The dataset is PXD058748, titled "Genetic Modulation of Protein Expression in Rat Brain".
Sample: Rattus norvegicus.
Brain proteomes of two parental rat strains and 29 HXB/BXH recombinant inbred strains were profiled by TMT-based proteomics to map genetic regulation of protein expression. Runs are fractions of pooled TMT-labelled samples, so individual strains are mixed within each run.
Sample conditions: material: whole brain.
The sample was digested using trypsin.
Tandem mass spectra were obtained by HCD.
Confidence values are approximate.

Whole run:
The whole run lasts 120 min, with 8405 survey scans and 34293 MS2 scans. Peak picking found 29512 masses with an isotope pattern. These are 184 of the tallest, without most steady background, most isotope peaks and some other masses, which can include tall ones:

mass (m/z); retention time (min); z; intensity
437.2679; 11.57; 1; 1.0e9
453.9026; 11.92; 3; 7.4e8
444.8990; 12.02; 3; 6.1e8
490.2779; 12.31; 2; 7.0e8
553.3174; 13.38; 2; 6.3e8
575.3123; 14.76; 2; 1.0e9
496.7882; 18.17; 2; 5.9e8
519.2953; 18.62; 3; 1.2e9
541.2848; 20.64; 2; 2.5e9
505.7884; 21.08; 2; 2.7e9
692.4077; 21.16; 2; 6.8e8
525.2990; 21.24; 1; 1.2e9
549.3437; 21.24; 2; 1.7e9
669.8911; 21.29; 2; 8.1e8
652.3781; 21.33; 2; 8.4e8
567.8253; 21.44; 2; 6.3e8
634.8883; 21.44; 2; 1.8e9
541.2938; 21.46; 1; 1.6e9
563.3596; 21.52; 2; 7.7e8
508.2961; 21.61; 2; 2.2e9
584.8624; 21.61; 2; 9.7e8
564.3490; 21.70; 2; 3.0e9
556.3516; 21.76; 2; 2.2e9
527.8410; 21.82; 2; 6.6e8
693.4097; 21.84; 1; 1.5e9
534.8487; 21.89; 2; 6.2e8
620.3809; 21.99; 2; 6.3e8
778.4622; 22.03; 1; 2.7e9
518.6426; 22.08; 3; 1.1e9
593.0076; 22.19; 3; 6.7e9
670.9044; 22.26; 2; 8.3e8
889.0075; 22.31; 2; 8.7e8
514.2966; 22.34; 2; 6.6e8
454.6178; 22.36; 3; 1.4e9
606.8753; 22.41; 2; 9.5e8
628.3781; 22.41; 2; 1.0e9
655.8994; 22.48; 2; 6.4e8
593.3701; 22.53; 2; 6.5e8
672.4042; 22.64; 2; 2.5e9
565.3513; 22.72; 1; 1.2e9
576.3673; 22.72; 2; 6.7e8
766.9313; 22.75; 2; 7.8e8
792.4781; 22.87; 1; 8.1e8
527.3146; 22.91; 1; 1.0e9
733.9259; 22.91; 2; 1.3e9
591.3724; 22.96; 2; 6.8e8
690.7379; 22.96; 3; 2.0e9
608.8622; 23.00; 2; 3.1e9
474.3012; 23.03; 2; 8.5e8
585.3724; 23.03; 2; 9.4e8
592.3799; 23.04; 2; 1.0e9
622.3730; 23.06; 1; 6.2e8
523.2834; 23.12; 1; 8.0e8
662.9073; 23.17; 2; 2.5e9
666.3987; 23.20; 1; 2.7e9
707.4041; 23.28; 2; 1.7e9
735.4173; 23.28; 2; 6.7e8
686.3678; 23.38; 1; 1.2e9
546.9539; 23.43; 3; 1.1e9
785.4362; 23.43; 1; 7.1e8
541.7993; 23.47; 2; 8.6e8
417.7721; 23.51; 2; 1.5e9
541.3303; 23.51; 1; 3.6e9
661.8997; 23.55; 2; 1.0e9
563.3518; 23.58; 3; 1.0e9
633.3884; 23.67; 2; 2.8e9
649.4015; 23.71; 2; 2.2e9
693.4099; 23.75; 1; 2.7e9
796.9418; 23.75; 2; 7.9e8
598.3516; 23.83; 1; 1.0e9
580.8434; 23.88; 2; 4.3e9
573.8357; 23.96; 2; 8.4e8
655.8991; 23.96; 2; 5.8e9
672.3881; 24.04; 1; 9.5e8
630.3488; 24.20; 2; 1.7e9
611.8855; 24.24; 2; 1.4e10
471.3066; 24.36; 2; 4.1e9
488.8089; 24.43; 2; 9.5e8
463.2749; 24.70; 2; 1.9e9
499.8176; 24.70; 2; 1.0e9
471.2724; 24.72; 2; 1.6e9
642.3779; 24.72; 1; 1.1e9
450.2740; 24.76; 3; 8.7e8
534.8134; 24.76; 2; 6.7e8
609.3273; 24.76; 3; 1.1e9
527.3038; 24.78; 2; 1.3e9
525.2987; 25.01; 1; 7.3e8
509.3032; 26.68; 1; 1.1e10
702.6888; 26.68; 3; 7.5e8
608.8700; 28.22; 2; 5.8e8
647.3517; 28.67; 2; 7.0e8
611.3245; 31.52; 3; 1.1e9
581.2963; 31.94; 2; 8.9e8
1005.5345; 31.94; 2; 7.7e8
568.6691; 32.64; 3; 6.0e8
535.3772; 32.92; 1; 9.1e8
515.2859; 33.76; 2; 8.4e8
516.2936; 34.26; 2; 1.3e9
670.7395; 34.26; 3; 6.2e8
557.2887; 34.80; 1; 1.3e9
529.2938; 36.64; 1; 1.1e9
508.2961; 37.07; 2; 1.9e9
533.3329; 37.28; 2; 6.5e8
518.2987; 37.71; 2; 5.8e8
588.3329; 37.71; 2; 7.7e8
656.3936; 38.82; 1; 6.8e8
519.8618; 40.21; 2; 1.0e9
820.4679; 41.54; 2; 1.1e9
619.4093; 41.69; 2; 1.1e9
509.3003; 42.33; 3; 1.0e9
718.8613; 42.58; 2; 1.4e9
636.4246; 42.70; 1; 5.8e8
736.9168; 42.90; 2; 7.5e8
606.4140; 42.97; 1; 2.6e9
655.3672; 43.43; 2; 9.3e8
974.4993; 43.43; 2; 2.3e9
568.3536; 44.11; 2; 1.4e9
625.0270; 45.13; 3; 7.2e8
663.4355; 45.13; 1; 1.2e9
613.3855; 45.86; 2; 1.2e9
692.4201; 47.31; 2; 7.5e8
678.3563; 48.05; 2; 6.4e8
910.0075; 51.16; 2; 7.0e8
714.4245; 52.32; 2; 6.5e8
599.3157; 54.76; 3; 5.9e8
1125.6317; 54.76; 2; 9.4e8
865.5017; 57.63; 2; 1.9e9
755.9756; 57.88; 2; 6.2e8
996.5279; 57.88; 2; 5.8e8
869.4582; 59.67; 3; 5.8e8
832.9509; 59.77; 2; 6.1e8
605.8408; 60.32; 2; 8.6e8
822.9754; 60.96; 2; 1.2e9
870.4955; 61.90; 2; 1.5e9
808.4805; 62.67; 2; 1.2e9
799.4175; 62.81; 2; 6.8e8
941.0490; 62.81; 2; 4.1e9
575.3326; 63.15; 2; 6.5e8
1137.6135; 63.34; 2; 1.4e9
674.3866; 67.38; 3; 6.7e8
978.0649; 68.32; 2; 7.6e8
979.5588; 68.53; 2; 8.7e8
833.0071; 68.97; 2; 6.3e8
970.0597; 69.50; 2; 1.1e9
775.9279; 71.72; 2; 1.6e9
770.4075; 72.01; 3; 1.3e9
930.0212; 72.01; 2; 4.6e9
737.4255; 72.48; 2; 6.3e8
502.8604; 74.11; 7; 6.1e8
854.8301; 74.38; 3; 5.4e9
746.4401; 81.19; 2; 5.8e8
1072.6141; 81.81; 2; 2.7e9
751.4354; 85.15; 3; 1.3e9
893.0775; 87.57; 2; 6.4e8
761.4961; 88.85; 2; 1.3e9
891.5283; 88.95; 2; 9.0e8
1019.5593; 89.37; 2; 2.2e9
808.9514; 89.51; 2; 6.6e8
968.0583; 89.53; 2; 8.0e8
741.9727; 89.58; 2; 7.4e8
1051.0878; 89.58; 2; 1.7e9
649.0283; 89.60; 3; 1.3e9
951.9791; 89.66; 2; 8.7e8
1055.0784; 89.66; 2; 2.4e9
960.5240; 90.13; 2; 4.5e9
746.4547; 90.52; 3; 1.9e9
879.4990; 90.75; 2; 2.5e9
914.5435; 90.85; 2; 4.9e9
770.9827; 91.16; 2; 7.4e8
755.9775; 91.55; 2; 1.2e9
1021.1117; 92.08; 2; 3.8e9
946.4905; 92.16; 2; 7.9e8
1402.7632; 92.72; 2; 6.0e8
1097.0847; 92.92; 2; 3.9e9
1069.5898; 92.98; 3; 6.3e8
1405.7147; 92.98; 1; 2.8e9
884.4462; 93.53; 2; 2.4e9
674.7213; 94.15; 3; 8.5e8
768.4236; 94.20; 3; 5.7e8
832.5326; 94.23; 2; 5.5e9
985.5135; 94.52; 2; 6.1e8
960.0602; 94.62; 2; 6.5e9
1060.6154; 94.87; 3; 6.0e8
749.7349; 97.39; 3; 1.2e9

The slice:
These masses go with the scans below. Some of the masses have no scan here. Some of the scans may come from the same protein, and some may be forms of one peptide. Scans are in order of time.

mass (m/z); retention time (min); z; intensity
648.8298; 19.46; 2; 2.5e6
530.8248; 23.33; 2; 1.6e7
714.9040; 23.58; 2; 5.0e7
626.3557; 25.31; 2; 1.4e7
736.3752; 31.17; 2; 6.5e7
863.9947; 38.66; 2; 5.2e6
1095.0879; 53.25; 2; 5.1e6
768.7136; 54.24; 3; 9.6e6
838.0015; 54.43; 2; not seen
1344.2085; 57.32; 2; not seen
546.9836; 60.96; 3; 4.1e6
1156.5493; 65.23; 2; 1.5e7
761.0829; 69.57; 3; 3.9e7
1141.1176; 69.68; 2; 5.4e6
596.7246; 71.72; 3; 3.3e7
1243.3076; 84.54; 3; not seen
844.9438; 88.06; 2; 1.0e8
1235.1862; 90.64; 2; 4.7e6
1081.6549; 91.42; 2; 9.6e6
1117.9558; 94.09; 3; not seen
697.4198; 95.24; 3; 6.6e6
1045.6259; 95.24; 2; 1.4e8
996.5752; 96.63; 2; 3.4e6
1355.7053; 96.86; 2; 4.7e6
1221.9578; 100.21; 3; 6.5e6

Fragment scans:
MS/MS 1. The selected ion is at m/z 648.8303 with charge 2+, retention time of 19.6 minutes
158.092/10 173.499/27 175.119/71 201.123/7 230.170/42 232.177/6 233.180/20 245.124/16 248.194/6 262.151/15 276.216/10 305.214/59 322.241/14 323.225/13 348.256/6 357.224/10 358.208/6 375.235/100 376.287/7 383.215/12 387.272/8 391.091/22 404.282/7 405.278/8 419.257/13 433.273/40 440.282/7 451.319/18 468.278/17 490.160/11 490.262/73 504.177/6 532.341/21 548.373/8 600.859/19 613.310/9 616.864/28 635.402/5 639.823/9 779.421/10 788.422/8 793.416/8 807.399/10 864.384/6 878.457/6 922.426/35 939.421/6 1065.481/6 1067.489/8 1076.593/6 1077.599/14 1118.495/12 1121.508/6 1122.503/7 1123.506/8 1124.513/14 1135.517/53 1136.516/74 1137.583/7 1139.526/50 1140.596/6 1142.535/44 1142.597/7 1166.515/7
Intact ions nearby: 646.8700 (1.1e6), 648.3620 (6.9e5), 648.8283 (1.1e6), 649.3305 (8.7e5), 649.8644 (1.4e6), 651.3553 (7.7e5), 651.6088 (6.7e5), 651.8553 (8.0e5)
Rank 1: [TMTpro]-QVC[Carbamidomethyl]DDISR, 99%
Fragment assignments: 375.235 is y3 | 490.262 is y4 | 175.119 is y1 | 305.214 is intact tag | 433.273 is b1 | 922.426 is b5 | 391.091 is internal-C[Carbamidomethyl]DD | 532.341 is b2 | 245.124 is y2-NH3 | 262.151 is y2 | 490.160 is internal-VC[Carbamidomethyl]DD | 158.092 is y1-NH3 | 357.224 is y3-H2O | 807.399 is b4 | 639.823 is p-H2O²⁺ | 405.278 is a1 | 358.208 is y3-NH3 | 864.384 is y7 | 504.177 is internal-C[Carbamidomethyl]DDI

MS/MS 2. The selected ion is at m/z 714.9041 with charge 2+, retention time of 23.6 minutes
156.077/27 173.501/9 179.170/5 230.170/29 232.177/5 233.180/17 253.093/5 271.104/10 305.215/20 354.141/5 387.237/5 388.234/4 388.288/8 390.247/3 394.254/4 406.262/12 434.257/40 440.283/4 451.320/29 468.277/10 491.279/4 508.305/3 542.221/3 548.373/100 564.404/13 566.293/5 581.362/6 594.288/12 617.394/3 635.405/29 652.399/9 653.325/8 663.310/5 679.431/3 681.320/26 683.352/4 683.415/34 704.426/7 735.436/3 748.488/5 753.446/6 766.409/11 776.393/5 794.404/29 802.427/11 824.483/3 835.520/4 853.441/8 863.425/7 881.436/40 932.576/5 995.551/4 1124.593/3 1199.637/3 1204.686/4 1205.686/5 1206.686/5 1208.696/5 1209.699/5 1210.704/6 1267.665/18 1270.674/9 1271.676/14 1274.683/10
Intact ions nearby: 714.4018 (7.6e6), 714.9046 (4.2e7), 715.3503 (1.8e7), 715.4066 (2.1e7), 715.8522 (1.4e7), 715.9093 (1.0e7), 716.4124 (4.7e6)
Rank 1: [TMTpro]-EC[Carbamidomethyl]SLSPK[TMTpro], 99%
Fragment assignments: 548.373 is y2 | 434.257 is b1 | 881.436 is b5 | 635.405 is y3 | 451.320 is y1 | 794.404 is b4 | 681.320 is b3 | 305.215 is intact tag | 406.262 is a1 | 594.288 is b2 | 766.409 is a4 | 653.325 is a3 | 853.441 is a5 | 863.425 is b5-H2O | 776.393 is b4-H2O | 663.310 is b3-H2O | 566.293 is a2 | 748.488 is y4 | 995.551 is y6 | 835.520 is y5 | 617.394 is y3-H2O

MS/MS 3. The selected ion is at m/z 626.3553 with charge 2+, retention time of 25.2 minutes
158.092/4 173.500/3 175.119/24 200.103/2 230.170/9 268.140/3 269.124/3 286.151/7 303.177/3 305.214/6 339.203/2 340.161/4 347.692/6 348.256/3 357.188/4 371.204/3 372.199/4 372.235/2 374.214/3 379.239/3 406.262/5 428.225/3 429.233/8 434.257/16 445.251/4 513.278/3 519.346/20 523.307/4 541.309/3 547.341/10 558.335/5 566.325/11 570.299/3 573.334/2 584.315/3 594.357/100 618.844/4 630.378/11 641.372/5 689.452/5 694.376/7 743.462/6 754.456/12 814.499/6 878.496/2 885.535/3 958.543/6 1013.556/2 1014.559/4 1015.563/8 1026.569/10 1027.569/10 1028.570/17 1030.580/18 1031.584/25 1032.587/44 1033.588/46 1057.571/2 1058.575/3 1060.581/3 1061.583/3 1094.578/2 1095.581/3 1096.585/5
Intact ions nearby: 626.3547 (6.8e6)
Rank 1: [TMTpro]-EIM[Oxidation]IAAQR, 99%
Fragment assignments: 594.357 is p-CH4SO²⁺ | 175.119 is y1 | 519.346 is a2 | 434.257 is b1 | 754.456 is y7-CH4SO | 630.378 is b3-CH4SO | 547.341 is b2 | 694.376 is b3 | 286.151 is y2-NH3 | 743.462 is b4-CH4SO | 814.499 is b5-CH4SO | 305.214 is intact tag | 558.335 is y5 | 406.262 is a1 | 641.372 is y6-CH4SO | 158.092 is y1-NH3 | 357.188 is y3-NH3 | 445.251 is y4 | 885.535 is b6-CH4SO | 303.177 is y2 | 541.309 is y5-NH3 | 374.214 is y3 | 428.225 is y4-NH3 | 878.496 is b5

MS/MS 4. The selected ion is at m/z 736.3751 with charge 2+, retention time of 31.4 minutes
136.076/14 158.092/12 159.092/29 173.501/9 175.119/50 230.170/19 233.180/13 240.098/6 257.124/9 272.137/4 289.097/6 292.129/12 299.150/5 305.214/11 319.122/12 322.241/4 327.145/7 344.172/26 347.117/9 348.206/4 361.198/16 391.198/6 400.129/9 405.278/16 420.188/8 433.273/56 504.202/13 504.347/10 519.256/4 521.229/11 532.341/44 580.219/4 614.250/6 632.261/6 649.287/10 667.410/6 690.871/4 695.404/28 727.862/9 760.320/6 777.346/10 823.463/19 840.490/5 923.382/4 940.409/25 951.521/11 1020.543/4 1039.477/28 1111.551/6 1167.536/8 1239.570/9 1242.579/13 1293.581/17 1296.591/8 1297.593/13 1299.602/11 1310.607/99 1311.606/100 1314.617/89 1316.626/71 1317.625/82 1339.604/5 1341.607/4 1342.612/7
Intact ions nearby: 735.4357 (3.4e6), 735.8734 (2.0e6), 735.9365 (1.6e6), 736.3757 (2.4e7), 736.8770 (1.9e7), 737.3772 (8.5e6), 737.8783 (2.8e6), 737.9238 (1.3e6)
Rank 1: [TMTpro]-QVYQQC[Carbamidomethyl]WR, 99%
Fragment assignments: 433.273 is b1 | 175.119 is y1 | 532.341 is b2 | 159.092 is Imm-W | 695.404 is b3 | 1039.477 is y7 | 344.172 is y2-NH3 | 940.409 is y6 | 823.463 is b4 | 361.198 is y2 | 405.278 is a1 | 136.076 is Imm-Y | 504.202 is y3-NH3 | 158.092 is y1-NH3 | 305.214 is intact tag | 951.521 is b5 | 521.229 is y3 | 777.346 is y5 | 504.347 is a2 | 649.287 is y4 | 727.862 is p-NH3²⁺ | 420.188 is internal-YQQ | 1111.551 is b6 | 391.198 is internal-VYQ | 760.320 is y5-NH3 | 667.410 is a3 | 632.261 is y4-NH3 | 580.219 is internal-YQQC[Carbamidomethyl] | 923.382 is y6-NH3 | 519.256 is internal-VYQQ

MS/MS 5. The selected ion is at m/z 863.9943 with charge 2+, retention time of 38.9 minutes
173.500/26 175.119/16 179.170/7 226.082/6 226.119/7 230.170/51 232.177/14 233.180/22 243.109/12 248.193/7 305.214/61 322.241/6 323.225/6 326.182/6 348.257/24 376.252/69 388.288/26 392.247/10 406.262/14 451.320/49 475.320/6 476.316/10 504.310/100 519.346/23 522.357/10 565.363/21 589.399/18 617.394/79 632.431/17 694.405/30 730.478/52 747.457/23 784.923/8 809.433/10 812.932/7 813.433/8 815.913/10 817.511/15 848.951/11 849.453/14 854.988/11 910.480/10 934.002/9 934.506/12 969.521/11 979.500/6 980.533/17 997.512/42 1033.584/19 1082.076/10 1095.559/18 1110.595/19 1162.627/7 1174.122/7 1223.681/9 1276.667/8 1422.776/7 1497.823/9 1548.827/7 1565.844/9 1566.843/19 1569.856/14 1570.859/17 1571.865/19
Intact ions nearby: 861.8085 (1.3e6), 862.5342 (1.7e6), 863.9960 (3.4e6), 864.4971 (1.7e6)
Rank 1: [TMTpro]-AQIISTDENK[TMTpro], 99%
Fragment assignments: 504.310 is b2 | 617.394 is b3 | 376.252 is b1 | 305.214 is intact tag | 730.478 is b4 | 451.320 is y1 | 997.512 is y6 | 694.405 is y3 | 348.257 is a1 | 565.363 is y2 | 1033.584 is b7 | 1110.595 is y7 | 589.399 is a3 | 817.511 is b5 | 854.988 is p-H2O²⁺ | 910.480 is y5 | 809.433 is y4 | 476.316 is a2 | 1223.681 is y8 | 1276.667 is b9 | 1162.627 is b8 | 979.500 is y6-H2O

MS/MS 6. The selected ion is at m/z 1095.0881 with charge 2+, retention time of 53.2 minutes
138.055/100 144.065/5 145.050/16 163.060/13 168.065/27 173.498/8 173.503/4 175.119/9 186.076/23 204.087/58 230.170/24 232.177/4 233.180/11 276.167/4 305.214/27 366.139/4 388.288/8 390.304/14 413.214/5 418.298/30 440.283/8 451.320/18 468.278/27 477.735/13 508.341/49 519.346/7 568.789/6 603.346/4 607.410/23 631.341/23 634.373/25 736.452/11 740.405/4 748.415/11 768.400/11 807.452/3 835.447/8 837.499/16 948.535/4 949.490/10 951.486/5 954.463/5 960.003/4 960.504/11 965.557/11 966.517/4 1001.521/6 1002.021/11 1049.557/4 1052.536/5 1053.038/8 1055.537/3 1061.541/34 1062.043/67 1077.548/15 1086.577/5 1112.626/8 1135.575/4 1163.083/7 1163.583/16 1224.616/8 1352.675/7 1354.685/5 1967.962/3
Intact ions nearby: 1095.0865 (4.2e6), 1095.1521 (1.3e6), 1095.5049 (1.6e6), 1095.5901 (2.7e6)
Rank 1: [TMTpro]-LTDNSNQFQTEVGK[TMTpro], 99%
Fragment assignments: 508.341 is y2 | 418.298 is b1 | 305.214 is intact tag | 634.373 is b3 | 607.410 is y3 | 451.320 is y1 | 837.499 is y5 | 1077.548 is b7 | 390.304 is a1 | 736.452 is y4 | 965.557 is y6 | 748.415 is b4 | 949.490 is b6 | 835.447 is b5 | 1112.626 is y7 | 1224.616 is b8 | 1352.675 is b9 | 519.346 is b2 | 1086.577 is p-NH3²⁺ | 1049.557 is a7 | 948.535 is y6-NH3 | 807.452 is a5

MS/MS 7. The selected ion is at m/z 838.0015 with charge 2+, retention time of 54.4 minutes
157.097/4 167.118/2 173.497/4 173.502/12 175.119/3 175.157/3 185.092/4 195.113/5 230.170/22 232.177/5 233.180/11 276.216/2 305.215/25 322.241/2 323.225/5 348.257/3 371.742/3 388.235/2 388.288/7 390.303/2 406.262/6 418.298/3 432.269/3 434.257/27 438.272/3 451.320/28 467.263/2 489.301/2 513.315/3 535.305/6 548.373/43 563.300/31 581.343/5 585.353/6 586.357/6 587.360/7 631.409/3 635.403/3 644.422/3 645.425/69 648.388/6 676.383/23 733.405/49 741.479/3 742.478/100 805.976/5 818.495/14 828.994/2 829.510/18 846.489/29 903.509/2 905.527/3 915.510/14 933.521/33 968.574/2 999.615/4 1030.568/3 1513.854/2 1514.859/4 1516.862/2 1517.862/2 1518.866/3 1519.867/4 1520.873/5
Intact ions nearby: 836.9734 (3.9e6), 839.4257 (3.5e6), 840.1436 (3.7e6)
Rank 1: [TMTpro]-EELGISPPPK[TMTpro], 99%
Fragment assignments: 742.478 is y4 | 645.425 is y3 | 733.405 is b4 | 548.373 is y2 | 933.521 is b6 | 563.300 is b2 | 846.489 is b5 | 451.320 is y1 | 434.257 is b1 | 305.215 is intact tag | 676.383 is b3 | 829.510 is y5 | 915.510 is b6-H2O | 818.495 is a5 | 406.262 is a1 | 535.305 is a2 | 648.388 is a3 | 195.113 is internal-PP | 185.092 is internal-SP | 999.615 is y7 | 157.097 is internal-SP-CO | 1030.568 is b7 | 905.527 is a6 | 167.118 is internal-PP-CO | 828.994 is p-H2O²⁺

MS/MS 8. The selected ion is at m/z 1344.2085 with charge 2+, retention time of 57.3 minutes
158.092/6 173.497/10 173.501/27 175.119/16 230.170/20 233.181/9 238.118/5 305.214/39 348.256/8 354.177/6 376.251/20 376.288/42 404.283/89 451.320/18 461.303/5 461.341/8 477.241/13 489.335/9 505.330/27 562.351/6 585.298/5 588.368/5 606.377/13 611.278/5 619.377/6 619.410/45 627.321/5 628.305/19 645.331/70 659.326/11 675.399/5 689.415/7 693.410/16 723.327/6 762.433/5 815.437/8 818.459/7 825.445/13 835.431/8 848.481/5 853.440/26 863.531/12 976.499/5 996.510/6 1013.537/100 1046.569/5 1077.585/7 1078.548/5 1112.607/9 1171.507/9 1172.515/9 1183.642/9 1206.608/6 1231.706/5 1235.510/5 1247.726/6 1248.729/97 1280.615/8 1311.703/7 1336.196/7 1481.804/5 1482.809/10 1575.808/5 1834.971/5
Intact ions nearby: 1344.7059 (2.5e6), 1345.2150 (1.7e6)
Rank 1: [TMTpro]-VTTSC[Carbamidomethyl]PQQGLQAVPTGIPASSQR, 99%
Fragment assignments: 1013.537 is y10 | 404.283 is b1 | 645.331 is y6 | 376.288 is a1 | 305.214 is intact tag | 505.330 is b2 | 853.440 is b5 | 628.305 is y6-NH3 | 693.410 is b4 | 175.119 is y1 | 477.241 is y4 | 606.377 is b3 | 825.445 is a5 | 1183.642 is y12 | 1112.607 is y11 | 835.431 is b5-H2O | 815.437 is y8 | 1311.703 is y13 | 996.510 is y10-NH3 | 1206.608 is b8 | 354.177 is internal-PQQ | 158.092 is y1-NH3 | 1481.804 is y15 | 588.368 is b3-H2O | 1078.548 is b7 | 675.399 is b4-H2O | 1575.808 is b12 | 627.321 is y6-H2O | 1834.971 is y18

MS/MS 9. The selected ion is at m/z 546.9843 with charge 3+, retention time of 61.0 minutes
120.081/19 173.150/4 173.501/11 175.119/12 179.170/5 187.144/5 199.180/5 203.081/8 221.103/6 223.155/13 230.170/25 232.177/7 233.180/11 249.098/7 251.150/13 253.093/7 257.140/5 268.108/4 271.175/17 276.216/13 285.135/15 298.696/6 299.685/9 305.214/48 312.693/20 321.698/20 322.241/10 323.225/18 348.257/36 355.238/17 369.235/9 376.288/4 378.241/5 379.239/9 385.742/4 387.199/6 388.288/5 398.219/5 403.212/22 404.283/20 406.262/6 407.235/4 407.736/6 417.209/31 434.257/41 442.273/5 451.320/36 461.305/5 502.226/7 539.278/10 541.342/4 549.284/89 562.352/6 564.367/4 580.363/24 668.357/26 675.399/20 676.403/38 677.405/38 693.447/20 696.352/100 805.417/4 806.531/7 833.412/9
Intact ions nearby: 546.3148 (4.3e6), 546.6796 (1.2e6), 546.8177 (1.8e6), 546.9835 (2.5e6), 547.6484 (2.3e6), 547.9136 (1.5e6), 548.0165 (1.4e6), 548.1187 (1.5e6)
Rank 1: [TMTpro]-EDFHLLEK[TMTpro], 99%
Fragment assignments: 696.352 is b3 | 549.284 is b2 | 305.214 is intact tag | 434.257 is b1 | 451.320 is y1 | 417.209 is b4²⁺ | 668.357 is a3 | 580.363 is y2 | 693.447 is y3 | 120.081 is Imm-F | 285.135 is internal-FH | 251.150 is internal-HL | 223.155 is internal-HL-CO | 833.412 is b4 | 806.531 is y4 | 562.352 is y2-H2O | 406.262 is a1 | 257.140 is internal-FH-CO | 398.219 is internal-FHL | 805.417 is a4

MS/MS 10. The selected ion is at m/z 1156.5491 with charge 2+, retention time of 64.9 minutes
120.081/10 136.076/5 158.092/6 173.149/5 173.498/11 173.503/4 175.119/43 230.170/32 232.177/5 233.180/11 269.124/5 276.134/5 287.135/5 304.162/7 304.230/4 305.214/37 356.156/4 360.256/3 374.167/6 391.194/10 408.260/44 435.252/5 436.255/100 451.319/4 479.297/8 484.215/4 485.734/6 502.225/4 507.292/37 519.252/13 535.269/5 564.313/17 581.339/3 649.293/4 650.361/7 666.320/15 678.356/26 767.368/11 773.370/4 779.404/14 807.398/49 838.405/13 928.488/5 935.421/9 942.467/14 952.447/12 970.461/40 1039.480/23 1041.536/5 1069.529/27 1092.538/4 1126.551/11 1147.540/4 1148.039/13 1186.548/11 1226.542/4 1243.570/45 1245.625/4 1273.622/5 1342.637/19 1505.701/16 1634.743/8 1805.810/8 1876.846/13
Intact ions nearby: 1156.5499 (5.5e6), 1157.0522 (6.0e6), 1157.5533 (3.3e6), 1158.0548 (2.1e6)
Rank 1: [TMTpro]-MAGNEYVGFSNATFQSER, 99%
Fragment assignments: 436.255 is b1 | 807.398 is b5 | 1243.570 is y11 | 408.260 is a1 | 175.119 is y1 | 970.461 is b6 | 507.292 is b2 | 305.214 is intact tag | 1069.529 is b7 | 678.356 is b4 | 1039.480 is y9 | 1342.637 is y12 | 564.313 is b3 | 1505.701 is y13 | 666.320 is y5 | 942.467 is a6 | 779.404 is a5 | 1148.039 is p-NH3²⁺ | 838.405 is y7 | 1876.846 is y17 | 519.252 is y4 | 952.447 is y8 | 767.368 is y6 | 1186.548 is y10 | 1126.551 is b8 | 391.194 is y3 | 120.081 is Imm-F | 935.421 is y8-NH3 | 479.297 is a2 | 1634.743 is y14 | 1805.810 is y16 | 304.162 is y2 | 650.361 is a4 | 158.092 is y1-NH3 | 374.167 is y3-NH3 | 1041.536 is a7 | 276.134 is internal-FQ | 287.135 is y2-NH3 | 1273.622 is b9 | 136.076 is Imm-Y | 502.225 is y4-NH3 | 1147.540 is p-H2O²⁺ | 1226.542 is y11-NH3 | 1245.625 is a9 | 649.293 is y5-NH3

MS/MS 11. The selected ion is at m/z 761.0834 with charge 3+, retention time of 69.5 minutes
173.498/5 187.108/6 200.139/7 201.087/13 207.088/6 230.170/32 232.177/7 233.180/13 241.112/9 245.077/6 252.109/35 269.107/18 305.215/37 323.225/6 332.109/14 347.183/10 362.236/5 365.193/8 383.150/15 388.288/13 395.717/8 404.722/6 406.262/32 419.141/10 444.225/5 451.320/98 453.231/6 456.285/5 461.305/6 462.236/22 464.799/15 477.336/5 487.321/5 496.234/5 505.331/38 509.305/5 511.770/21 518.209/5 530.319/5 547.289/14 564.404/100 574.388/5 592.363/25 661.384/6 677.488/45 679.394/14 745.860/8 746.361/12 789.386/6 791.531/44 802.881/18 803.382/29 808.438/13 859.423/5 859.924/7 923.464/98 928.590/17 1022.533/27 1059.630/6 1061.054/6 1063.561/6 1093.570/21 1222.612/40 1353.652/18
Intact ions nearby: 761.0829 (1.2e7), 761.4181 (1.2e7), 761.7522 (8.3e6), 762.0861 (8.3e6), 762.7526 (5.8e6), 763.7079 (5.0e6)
Rank 1: [TMTpro]-TVSSEDVAEMHNILK[TMTpro], 99%
Fragment assignments: 564.404 is y2 | 451.320 is y1 | 923.464 is b6 | 677.488 is y3 | 791.531 is y4 | 1222.612 is b9 | 505.331 is b2 | 305.215 is intact tag | 252.109 is internal-HN | 406.262 is b1 | 803.382 is b12²⁺ M+1 | 1022.533 is b7 | 592.363 is b3 | 1093.570 is b8 | 269.107 is internal-MH | 802.881 is b12²⁺ | 1353.652 is b10 | 928.590 is y5 | 383.150 is internal-MHN | 464.799 is y5²⁺ | 332.109 is internal-SED | 679.394 is b4 | 808.438 is b5 | 201.087 is internal-AE | 746.361 is b11²⁺ M+1 | 419.141 is internal-SSED | 241.112 is internal-MH-CO | 365.193 is internal-HNI | 745.860 is b11²⁺ | 859.924 is b13²⁺ M+1 | 661.384 is b4-H2O | 245.077 is internal-ED | 1059.630 is y6 | 187.108 is internal-VS | 487.321 is b2-H2O | 496.234 is internal-MHNI | 530.319 is y6²⁺ | 477.336 is a2 | 859.423 is b13²⁺ | 456.285 is y5-NH3²⁺

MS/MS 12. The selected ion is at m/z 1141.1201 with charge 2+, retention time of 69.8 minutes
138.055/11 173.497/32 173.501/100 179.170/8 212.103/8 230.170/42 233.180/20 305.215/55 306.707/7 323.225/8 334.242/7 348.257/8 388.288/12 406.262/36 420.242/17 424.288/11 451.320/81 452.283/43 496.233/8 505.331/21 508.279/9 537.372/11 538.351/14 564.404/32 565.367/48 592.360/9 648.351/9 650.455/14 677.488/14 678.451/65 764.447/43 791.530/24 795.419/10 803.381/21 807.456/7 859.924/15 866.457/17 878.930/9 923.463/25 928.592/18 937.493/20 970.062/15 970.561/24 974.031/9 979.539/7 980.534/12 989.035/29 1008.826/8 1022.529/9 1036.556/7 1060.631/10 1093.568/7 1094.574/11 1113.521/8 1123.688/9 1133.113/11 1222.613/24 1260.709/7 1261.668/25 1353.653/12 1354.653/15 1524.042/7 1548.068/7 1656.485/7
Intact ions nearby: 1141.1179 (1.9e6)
The same neutral mass as scan 11, at another charge and at about the same time. The peaks in common include that scan's b8, b9, b10, y1, y2, y3, y4 and y5.
Rank 1: [TMTpro]-TVSSEDVAEMHNILK[TMTpro], 99%
Fragment assignments: 451.320 is y1 | 305.215 is intact tag | 406.262 is b1 | 564.404 is y2 | 923.463 is b6 | 1222.613 is b9 | 791.530 is y4 | 505.331 is b2 | 928.592 is y5 | 1354.653 is b10 M+1 | 677.488 is y3 | 1353.653 is b10 | 592.360 is b3 | 1022.529 is b7 | 496.233 is internal-MHNI | 1093.568 is b8

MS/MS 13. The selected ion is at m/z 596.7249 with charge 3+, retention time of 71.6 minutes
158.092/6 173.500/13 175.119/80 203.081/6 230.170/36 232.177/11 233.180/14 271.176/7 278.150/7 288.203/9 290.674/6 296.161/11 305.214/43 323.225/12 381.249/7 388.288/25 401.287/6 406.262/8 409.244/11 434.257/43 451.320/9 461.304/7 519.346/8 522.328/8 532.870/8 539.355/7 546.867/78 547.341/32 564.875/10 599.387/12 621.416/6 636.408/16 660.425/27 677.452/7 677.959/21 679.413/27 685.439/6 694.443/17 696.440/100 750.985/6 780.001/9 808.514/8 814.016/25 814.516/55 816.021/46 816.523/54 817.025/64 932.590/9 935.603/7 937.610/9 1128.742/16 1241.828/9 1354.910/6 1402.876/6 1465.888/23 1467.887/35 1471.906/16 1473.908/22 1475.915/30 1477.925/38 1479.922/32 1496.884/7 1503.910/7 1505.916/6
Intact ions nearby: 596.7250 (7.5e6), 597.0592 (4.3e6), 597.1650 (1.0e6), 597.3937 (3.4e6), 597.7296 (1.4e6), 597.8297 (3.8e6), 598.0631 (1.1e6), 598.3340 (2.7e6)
Rank 1: [TMTpro]-ELIK[TMTpro]PPTILR, 99%
Fragment assignments: 696.440 is y6 | 175.119 is y1 | 546.867 is b4²⁺ | 305.214 is intact tag | 434.257 is b1 | 547.341 is b2 | 660.425 is b3 | 679.413 is y6-NH3 | 677.959 is y9²⁺ | 694.443 is b7²⁺ | 1128.742 is y7 | 599.387 is y5 | 409.244 is internal-PPTI | 296.161 is internal-PPT | 564.875 is y7²⁺ | 1241.828 is y8 | 288.203 is y2 | 406.262 is a1 | 519.346 is a2 | 522.328 is internal-PPTIL | 271.176 is y2-NH3 | 278.150 is internal-PPT-H2O | 621.416 is y8²⁺ | 685.439 is b7-H2O²⁺ | 401.287 is y3 | 158.092 is y1-NH3 | 1354.910 is y9 | 750.985 is b8²⁺

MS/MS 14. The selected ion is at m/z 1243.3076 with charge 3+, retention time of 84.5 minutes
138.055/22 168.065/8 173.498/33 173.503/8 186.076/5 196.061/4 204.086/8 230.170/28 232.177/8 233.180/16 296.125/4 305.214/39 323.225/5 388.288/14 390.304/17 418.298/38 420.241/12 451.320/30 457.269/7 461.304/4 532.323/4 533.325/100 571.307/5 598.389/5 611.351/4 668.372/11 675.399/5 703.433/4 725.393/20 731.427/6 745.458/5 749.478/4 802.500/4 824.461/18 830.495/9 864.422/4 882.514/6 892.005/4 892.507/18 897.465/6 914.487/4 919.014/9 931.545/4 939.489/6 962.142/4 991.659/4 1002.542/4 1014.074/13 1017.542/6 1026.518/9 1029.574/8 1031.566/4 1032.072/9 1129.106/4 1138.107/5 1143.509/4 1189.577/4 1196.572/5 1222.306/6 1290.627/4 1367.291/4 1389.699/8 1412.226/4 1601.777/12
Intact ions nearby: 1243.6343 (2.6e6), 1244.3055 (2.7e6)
Rank 1: [TMTpro]-IDPTVTM[Oxidation]MQVEEK[TMTpro]PDVTYSDVGGC[Carbamidomethyl]K[TMTpro], 50% or [TMTpro]-IDPTVTMM[Oxidation]QVEEK[TMTpro]PDVTYSDVGGC[Carbamidomethyl]K[TMTpro], 45%
The site of the modification is ambiguous.
Fragment assignments for the first candidate: 533.325 is b2 | 305.214 is intact tag | 418.298 is b1 | 451.320 is y1 | 725.393 is y4 | 824.461 is y5 | 390.304 is a1 | 1601.777 is y12 | 668.372 is y3 | 830.495 is b5 | 1026.518 is y7 | 1389.699 is y10 | 731.427 is b4 | 939.489 is y6 | 1017.542 is y13²⁺ | 703.433 is a4 | 611.351 is y2 | 802.500 is a5 | 931.545 is b6 | 1290.627 is y9 | 1189.577 is y8

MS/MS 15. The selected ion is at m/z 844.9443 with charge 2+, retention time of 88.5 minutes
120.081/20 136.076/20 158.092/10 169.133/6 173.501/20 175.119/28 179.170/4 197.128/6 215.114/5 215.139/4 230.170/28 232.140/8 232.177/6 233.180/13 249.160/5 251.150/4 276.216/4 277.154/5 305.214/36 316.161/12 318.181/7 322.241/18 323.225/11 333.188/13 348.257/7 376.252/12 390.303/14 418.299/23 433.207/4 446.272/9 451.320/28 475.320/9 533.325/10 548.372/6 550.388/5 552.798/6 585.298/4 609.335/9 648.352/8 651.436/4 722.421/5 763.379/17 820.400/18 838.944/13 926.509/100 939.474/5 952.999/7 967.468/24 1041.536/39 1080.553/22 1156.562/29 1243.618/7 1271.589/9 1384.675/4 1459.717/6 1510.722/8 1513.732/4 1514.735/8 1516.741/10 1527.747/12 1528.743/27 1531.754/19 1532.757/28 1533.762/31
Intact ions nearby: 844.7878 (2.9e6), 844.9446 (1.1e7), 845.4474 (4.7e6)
Rank 1: [TMTpro]-LDDDGFLYITGR, 99%
Fragment assignments: 926.509 is y8 | 1041.536 is y9 | 305.214 is intact tag | 1156.562 is y10 | 175.119 is y1 | 967.468 is b6 | 418.299 is b1 | 1080.553 is b7 | 136.076 is Imm-Y | 120.081 is Imm-F | 820.400 is b5 | 763.379 is b4 | 390.303 is a1 | 333.188 is y3 | 316.161 is y3-NH3 | 533.325 is b2 | 158.092 is y1-NH3 | 609.335 is y5 | 1271.589 is y11 | 446.272 is y4 | 648.352 is b3 | 232.140 is y2 | 318.181 is internal-GFL | 1243.618 is b8 | 197.128 is internal-IT-H2O | 939.474 is a6 | 722.421 is y6 | 277.154 is internal-LY | 249.160 is internal-LY-CO | 215.114 is y2-NH3 | 215.139 is internal-IT | 433.207 is internal-DGFL

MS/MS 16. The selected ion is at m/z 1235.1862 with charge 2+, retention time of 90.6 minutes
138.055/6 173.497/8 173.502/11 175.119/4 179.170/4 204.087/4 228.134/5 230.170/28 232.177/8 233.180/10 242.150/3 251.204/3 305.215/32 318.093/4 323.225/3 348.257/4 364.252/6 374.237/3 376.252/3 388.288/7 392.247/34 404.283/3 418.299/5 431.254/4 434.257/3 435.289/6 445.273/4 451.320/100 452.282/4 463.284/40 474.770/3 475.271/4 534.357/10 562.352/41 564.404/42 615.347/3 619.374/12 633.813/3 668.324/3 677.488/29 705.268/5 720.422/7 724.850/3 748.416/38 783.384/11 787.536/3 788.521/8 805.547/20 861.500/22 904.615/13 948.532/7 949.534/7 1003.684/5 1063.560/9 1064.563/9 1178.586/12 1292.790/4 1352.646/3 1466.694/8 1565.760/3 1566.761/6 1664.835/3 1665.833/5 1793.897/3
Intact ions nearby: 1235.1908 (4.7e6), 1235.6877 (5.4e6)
Rank 1: [TMTpro]-SAVGELSDDSSNVVQLIK[TMTpro], 99%
Fragment assignments: 451.320 is y1 | 564.404 is y2 | 562.352 is b3 | 463.284 is b2 | 748.416 is b5 | 392.247 is b1 | 305.215 is intact tag | 677.488 is y3 | 861.500 is b6 | 805.547 is y4 | 904.615 is y5 | 619.374 is b4 | 1178.586 is b9 | 534.357 is a3 | 1064.563 is b8 M+1 | 1063.560 is b8 | 788.521 is y4-NH3 | 1466.694 is b12 | 720.422 is a5 | 949.534 is b7 M+1 | 948.532 is b7 | 1566.761 is b13 M+1 | 364.252 is a1 | 435.289 is a2 | 1665.833 is b14 M+1 | 1003.684 is y6 | 228.134 is internal-VQ | 318.093 is internal-SDD | 445.273 is b2-H2O | 1565.760 is b13 | 787.536 is y4-H2O | 1664.835 is b14 | 1352.646 is b11 | 242.150 is internal-QL

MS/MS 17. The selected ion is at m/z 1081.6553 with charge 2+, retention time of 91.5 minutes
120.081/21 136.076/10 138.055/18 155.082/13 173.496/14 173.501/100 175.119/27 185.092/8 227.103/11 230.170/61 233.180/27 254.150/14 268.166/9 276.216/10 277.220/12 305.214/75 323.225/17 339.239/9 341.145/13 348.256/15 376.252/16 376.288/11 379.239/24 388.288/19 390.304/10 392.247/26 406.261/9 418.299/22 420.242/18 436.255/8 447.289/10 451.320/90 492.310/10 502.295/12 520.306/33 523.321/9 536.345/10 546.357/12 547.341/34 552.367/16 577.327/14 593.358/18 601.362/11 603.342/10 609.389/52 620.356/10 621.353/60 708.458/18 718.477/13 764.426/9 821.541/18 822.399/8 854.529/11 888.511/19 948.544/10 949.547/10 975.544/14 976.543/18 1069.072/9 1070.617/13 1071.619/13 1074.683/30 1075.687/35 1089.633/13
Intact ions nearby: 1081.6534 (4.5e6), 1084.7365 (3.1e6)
Rank 1: [TMTpro]-SQTPGISLPGVLVGTK[TMTpro], 99%
Fragment assignments: 451.320 is y1 | 305.214 is intact tag | 621.353 is b3 | 609.389 is y3 | 1075.687 is y8 M+1 | 520.306 is b2 | 1074.683 is y8 | 392.247 is b1 | 888.511 is b6 | 593.358 is a3 | 708.458 is y4 | 821.541 is y5 | 552.367 is y2 | 254.150 is internal-PGV | 975.544 is b7 | 1071.619 is b8-H2O M+1 | 1070.617 is b8-H2O | 502.295 is b2-H2O | 492.310 is a2 | 603.342 is b3-H2O | 268.166 is internal-PGI | 523.321 is internal-PGVLVG

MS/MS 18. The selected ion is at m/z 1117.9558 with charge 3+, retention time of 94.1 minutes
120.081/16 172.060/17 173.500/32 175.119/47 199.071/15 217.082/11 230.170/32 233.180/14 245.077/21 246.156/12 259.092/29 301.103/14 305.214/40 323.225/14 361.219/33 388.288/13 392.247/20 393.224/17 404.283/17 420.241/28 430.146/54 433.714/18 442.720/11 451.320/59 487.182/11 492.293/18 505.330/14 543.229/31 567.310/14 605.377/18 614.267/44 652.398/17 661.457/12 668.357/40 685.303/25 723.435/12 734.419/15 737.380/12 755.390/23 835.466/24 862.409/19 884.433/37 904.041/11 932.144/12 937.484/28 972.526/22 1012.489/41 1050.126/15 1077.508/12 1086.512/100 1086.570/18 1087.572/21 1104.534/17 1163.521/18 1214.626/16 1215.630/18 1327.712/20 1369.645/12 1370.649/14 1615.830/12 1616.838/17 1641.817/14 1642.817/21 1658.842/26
Rank 1: [TMTpro]-SLFASAENEPPVPLVGNWRPPQPIK[TMTpro], 90%
Fragment assignments: 451.320 is y1 | 305.214 is intact tag | 392.247 is b1 | 652.398 is b3 | 120.081 is Imm-F | 1050.126 is y16²⁺ | 505.330 is b2 | 661.457 is y3 | 723.435 is b4

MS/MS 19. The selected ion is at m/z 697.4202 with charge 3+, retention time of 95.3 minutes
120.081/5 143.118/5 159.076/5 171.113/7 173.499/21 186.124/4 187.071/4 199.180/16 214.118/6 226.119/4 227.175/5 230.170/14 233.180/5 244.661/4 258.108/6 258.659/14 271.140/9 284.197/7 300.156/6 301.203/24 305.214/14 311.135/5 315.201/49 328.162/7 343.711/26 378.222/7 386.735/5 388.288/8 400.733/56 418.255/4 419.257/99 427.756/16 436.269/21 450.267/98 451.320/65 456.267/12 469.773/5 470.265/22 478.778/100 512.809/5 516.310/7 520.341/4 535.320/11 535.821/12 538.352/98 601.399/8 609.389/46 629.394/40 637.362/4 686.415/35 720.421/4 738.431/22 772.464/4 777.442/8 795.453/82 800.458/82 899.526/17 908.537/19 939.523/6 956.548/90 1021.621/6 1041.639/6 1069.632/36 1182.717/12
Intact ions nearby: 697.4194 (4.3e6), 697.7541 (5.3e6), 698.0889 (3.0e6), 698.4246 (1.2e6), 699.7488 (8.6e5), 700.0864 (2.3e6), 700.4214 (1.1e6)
Rank 1: [TMTpro]-NPLGNVGLLIGEASK[TMTpro], 99%
Fragment assignments: 419.257 is b1 | 538.352 is y2 | 956.548 is b7 | 795.453 is y5 | 800.458 is b5 | 451.320 is y1 | 609.389 is y3 | 629.394 is b3 | 1069.632 is b8 | 686.415 is b4 | 738.431 is y4 | 908.537 is y6 | 899.526 is b6 | 199.180 is internal-LL-CO | 305.214 is intact tag | 1182.717 is b9 | 271.140 is internal-GNV | 601.399 is a3 | 777.442 is y5-H2O | 516.310 is b2 | 171.113 is internal-LG | 328.162 is internal-GNVG | 284.197 is internal-GLL | 1041.639 is a8 | 939.523 is b7-NH3 | 1021.621 is y7 | 258.108 is internal-GEA | 300.156 is internal-IGE | 214.118 is internal-NV | 159.076 is internal-AS | 227.175 is internal-LL | 143.118 is internal-LG-CO | 187.071 is internal-GE | 720.421 is y4-H2O | 520.341 is y2-H2O | 772.464 is a5 | 186.124 is internal-NV-CO

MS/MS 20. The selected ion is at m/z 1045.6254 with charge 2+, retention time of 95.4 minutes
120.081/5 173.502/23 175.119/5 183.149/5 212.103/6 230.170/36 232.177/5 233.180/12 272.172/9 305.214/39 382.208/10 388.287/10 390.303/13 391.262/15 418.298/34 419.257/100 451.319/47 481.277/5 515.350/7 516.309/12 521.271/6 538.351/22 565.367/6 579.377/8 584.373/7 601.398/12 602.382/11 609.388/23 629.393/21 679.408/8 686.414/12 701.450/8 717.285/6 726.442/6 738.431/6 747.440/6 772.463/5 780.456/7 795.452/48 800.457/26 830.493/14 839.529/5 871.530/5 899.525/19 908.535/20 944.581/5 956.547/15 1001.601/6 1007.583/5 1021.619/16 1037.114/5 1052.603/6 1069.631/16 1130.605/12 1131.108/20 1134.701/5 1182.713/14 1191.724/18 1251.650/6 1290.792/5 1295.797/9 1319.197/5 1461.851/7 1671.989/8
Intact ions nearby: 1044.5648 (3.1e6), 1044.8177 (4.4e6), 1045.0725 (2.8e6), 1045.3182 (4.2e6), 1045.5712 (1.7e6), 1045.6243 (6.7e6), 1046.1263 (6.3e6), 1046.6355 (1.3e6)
Same neutral mass as scan 19, at another charge and at about the same time. Shared peaks include scan 19's b9, y1, y2, y3, y4, y5, y6 and y7.
Rank 1: [TMTpro]-NPLGNVGLLIGEASK[TMTpro], 99%
Fragment assignments: 419.257 is b1 | 795.452 is y5 | 451.319 is y1 | 305.214 is intact tag | 800.457 is b5 | 609.388 is y3 | 538.351 is y2 | 629.393 is b3 | 908.535 is y6 | 899.525 is b6 | 1191.724 is y9 | 1069.631 is b8 | 1021.619 is y7 | 391.262 is a1 | 956.547 is b7 | 1182.713 is b9 | 601.398 is a3 | 516.309 is b2 | 686.414 is b4 | 382.208 is internal-PLGN | 1295.797 is b10 | 1671.989 is y14 | 1461.851 is y12 | 738.431 is y4 | 1052.603 is b8-NH3 | 1290.792 is y10 | 481.277 is internal-PLGNV | 871.530 is a6 | 772.463 is a5 | 1037.114 is p-NH3²⁺ | 1134.701 is y8

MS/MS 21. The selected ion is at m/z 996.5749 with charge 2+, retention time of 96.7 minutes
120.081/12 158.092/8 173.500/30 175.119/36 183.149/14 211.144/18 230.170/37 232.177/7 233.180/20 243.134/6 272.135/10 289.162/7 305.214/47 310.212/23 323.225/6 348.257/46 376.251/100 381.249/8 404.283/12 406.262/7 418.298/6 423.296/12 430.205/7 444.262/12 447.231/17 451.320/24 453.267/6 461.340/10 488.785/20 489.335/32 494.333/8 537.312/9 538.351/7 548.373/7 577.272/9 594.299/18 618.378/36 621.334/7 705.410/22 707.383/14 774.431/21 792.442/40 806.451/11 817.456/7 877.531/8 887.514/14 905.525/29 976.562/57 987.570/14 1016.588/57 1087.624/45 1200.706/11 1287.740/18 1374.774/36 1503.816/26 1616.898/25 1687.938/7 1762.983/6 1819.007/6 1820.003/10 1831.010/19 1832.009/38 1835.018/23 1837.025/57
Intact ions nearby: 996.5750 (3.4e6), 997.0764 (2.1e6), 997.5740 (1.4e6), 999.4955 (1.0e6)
Rank 1: [TMTpro]-ALESSIAPIVIFASNR, 99%
Fragment assignments: 376.251 is b1 | 1016.588 is y9 | 976.562 is b7 | 305.214 is intact tag | 348.257 is a1 | 1087.624 is y10 | 792.442 is b5 | 175.119 is y1 | 1374.774 is y13 | 618.378 is b3 | 489.335 is b2 | 905.525 is b6 | 1503.816 is y14 | 1616.898 is y15 | 310.212 is internal-PIV | 705.410 is b4 | 774.431 is b5-H2O | 211.144 is internal-PI | 1287.740 is y12 | 594.299 is y5 | 447.231 is y4 | 987.570 is p-H2O²⁺ | 887.514 is b6-H2O | 183.149 is internal-PI-CO | 707.383 is y6 | 423.296 is internal-PIVI | 120.081 is Imm-F | 1200.706 is y11 | 806.451 is y7 | 272.135 is y2-NH3 | 461.340 is a2 | 577.272 is y5-NH3 | 877.531 is a6 | 158.092 is y1-NH3 | 381.249 is internal-APIV | 430.205 is y4-NH3 | 289.162 is y2 | 243.134 is internal-LE

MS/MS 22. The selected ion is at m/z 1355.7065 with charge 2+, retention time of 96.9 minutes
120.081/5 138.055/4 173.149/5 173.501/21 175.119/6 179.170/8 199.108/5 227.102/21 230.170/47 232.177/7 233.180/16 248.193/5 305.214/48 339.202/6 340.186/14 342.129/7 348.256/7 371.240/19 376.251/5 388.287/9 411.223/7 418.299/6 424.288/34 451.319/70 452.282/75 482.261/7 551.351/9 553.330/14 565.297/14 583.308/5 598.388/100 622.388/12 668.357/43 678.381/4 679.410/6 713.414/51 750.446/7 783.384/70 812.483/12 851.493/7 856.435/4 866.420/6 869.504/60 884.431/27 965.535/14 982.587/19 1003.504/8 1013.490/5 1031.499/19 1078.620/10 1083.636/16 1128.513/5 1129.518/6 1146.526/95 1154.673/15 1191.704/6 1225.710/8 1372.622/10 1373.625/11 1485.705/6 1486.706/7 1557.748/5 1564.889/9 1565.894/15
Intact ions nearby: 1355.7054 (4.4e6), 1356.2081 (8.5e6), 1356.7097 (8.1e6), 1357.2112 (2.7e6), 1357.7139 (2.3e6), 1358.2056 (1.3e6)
Rank 1: [TMTpro]-FTDDTFDPELAATIGVDFK[TMTpro], 99%
Fragment assignments: 598.388 is y2 | 1146.526 is b7 | 452.282 is b1 | 783.384 is b4 | 451.319 is y1 | 869.504 is y5 | 713.414 is y3 | 305.214 is intact tag | 668.357 is b3 | 424.288 is a1 | 884.431 is b5 | 227.102 is internal-PE | 982.587 is y6 | 1031.499 is b6 | 1083.636 is y7 | 1154.673 is y8 | 1565.894 is y12 M+1 | 340.186 is internal-PEL | 553.330 is b2 | 812.483 is y4 | 1373.625 is b9 M+1 | 1372.622 is b9 | 1564.889 is y12 | 1225.710 is y9 | 1003.504 is a6 | 411.223 is internal-PELA | 851.493 is y5-H2O | 342.129 is internal-DPE | 1486.706 is b10 M+1 | 482.261 is internal-PELAA | 1485.705 is b10 | 1129.518 is b7-H2O M+1 | 866.420 is b5-H2O | 199.108 is internal-PE-CO | 120.081 is Imm-F | 583.308 is internal-PELAAT | 1128.513 is b7-H2O | 1013.490 is b6-H2O | 856.435 is a5

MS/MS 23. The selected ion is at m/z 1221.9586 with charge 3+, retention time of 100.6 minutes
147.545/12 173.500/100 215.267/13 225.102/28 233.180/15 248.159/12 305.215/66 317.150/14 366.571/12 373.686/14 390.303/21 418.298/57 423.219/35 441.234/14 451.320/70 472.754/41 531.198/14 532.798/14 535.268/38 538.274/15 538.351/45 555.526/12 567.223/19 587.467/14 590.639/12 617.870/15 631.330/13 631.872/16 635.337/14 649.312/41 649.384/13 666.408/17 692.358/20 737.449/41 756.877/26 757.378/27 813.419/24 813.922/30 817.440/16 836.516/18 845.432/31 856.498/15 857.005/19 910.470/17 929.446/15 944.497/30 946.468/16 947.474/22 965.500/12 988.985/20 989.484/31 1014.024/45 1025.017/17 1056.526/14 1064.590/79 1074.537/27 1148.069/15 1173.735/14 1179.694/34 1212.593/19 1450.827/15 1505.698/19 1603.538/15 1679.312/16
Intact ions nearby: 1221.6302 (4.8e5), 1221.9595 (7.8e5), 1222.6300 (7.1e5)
Rank 1: [TMTpro]-DDNPVVMLENELM[Oxidation]YGVAFELPTEAQSK[TMTpro], 70% or [TMTpro]-DDNPVVM[Oxidation]LENELMYGVAFELPTEAQSK[TMTpro], 20%
The site of the modification is ambiguous.
Fragment assignments for the first candidate: 1064.590 is y7 | 451.320 is y1 | 305.215 is intact tag | 538.351 is y2 | 649.312 is b3 | 737.449 is y4 | 535.268 is b2 | 845.432 is b5 | 944.497 is b6 | 666.408 is y3 | 817.440 is a5 | 532.798 is y7²⁺ | 441.234 is internal-ELPT | 649.384 is y3-NH3

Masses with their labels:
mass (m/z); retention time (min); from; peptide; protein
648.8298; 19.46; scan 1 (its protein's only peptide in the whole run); [TMTpro]-QVC[Carbamidomethyl]DDISR; Sra1 (rests on one peptide)
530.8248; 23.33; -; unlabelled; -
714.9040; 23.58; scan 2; [TMTpro]-EC[Carbamidomethyl]SLSPK[TMTpro]; Dmtn
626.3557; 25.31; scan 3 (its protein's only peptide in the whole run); [TMTpro]-EIM[Oxidation]IAAQR; Cox5b (rests on one peptide)
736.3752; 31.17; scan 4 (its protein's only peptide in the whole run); [TMTpro]-QVYQQC[Carbamidomethyl]WR; Cd59 (rests on one peptide)
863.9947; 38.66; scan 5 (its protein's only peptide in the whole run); [TMTpro]-AQIISTDENK[TMTpro]; Tdrd7 (rests on one peptide)
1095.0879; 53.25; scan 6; [TMTpro]-LTDNSNQFQTEVGK[TMTpro]; Itgb2
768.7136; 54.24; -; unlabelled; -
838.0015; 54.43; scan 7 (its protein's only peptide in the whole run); [TMTpro]-EELGISPPPK[TMTpro]; Coq4 (rests on one peptide)
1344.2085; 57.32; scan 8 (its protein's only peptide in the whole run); [TMTpro]-VTTSC[Carbamidomethyl]PQQGLQAVPTGIPASSQR; Rtn4r (rests on one peptide)
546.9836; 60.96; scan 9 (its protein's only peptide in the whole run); [TMTpro]-EDFHLLEK[TMTpro]; UDP-glucose glycoprotein glucosyltransferase 2 (A0A8I6AAP2) (rests on one peptide)
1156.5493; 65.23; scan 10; [TMTpro]-MAGNEYVGFSNATFQSER; Gls
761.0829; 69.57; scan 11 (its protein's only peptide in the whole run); [TMTpro]-TVSSEDVAEMHNILK[TMTpro]; Pip4k2b (rests on one peptide)
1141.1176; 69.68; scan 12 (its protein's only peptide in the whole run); [TMTpro]-TVSSEDVAEMHNILK[TMTpro]; Pip4k2b (rests on one peptide)
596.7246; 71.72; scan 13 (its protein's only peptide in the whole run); [TMTpro]-ELIK[TMTpro]PPTILR; Ap3m1 (or a close relative) (rests on one peptide)
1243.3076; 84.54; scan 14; [TMTpro]-IDPTVTM[Oxidation]MQVEEK[TMTpro]PDVTYSDVGGC[Carbamidomethyl]K[TMTpro] (site uncertain); Psmc2
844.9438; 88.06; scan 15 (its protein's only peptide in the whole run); [TMTpro]-LDDDGFLYITGR; Acsbg1 (rests on one peptide)
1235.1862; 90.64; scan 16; [TMTpro]-SAVGELSDDSSNVVQLIK[TMTpro]; Itgb2
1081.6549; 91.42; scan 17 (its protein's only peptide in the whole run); [TMTpro]-SQTPGISLPGVLVGTK[TMTpro]; Ift27 (rests on one peptide)
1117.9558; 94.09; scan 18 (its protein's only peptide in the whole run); [TMTpro]-SLFASAENEPPVPLVGNWRPPQPIK[TMTpro]; Ca3 (rests on one peptide)
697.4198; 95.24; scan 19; [TMTpro]-NPLGNVGLLIGEASK[TMTpro]; Acadvl
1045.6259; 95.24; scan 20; [TMTpro]-NPLGNVGLLIGEASK[TMTpro]; Acadvl
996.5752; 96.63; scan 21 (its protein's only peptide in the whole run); [TMTpro]-ALESSIAPIVIFASNR; Ruvbl1 (rests on one peptide)
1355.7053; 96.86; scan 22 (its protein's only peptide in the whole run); [TMTpro]-FTDDTFDPELAATIGVDFK[TMTpro]; Rab18 (rests on one peptide)
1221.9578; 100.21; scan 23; [TMTpro]-DDNPVVMLENELM[Oxidation]YGVAFELPTEAQSK[TMTpro] (site uncertain); Pdhb

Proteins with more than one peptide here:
- Scans 6 and 16: 2 peptides of Integrin beta (Itgb2, A0A9K3Y824). These scans cover residues 210-223 and 340-357 of its 768 residues.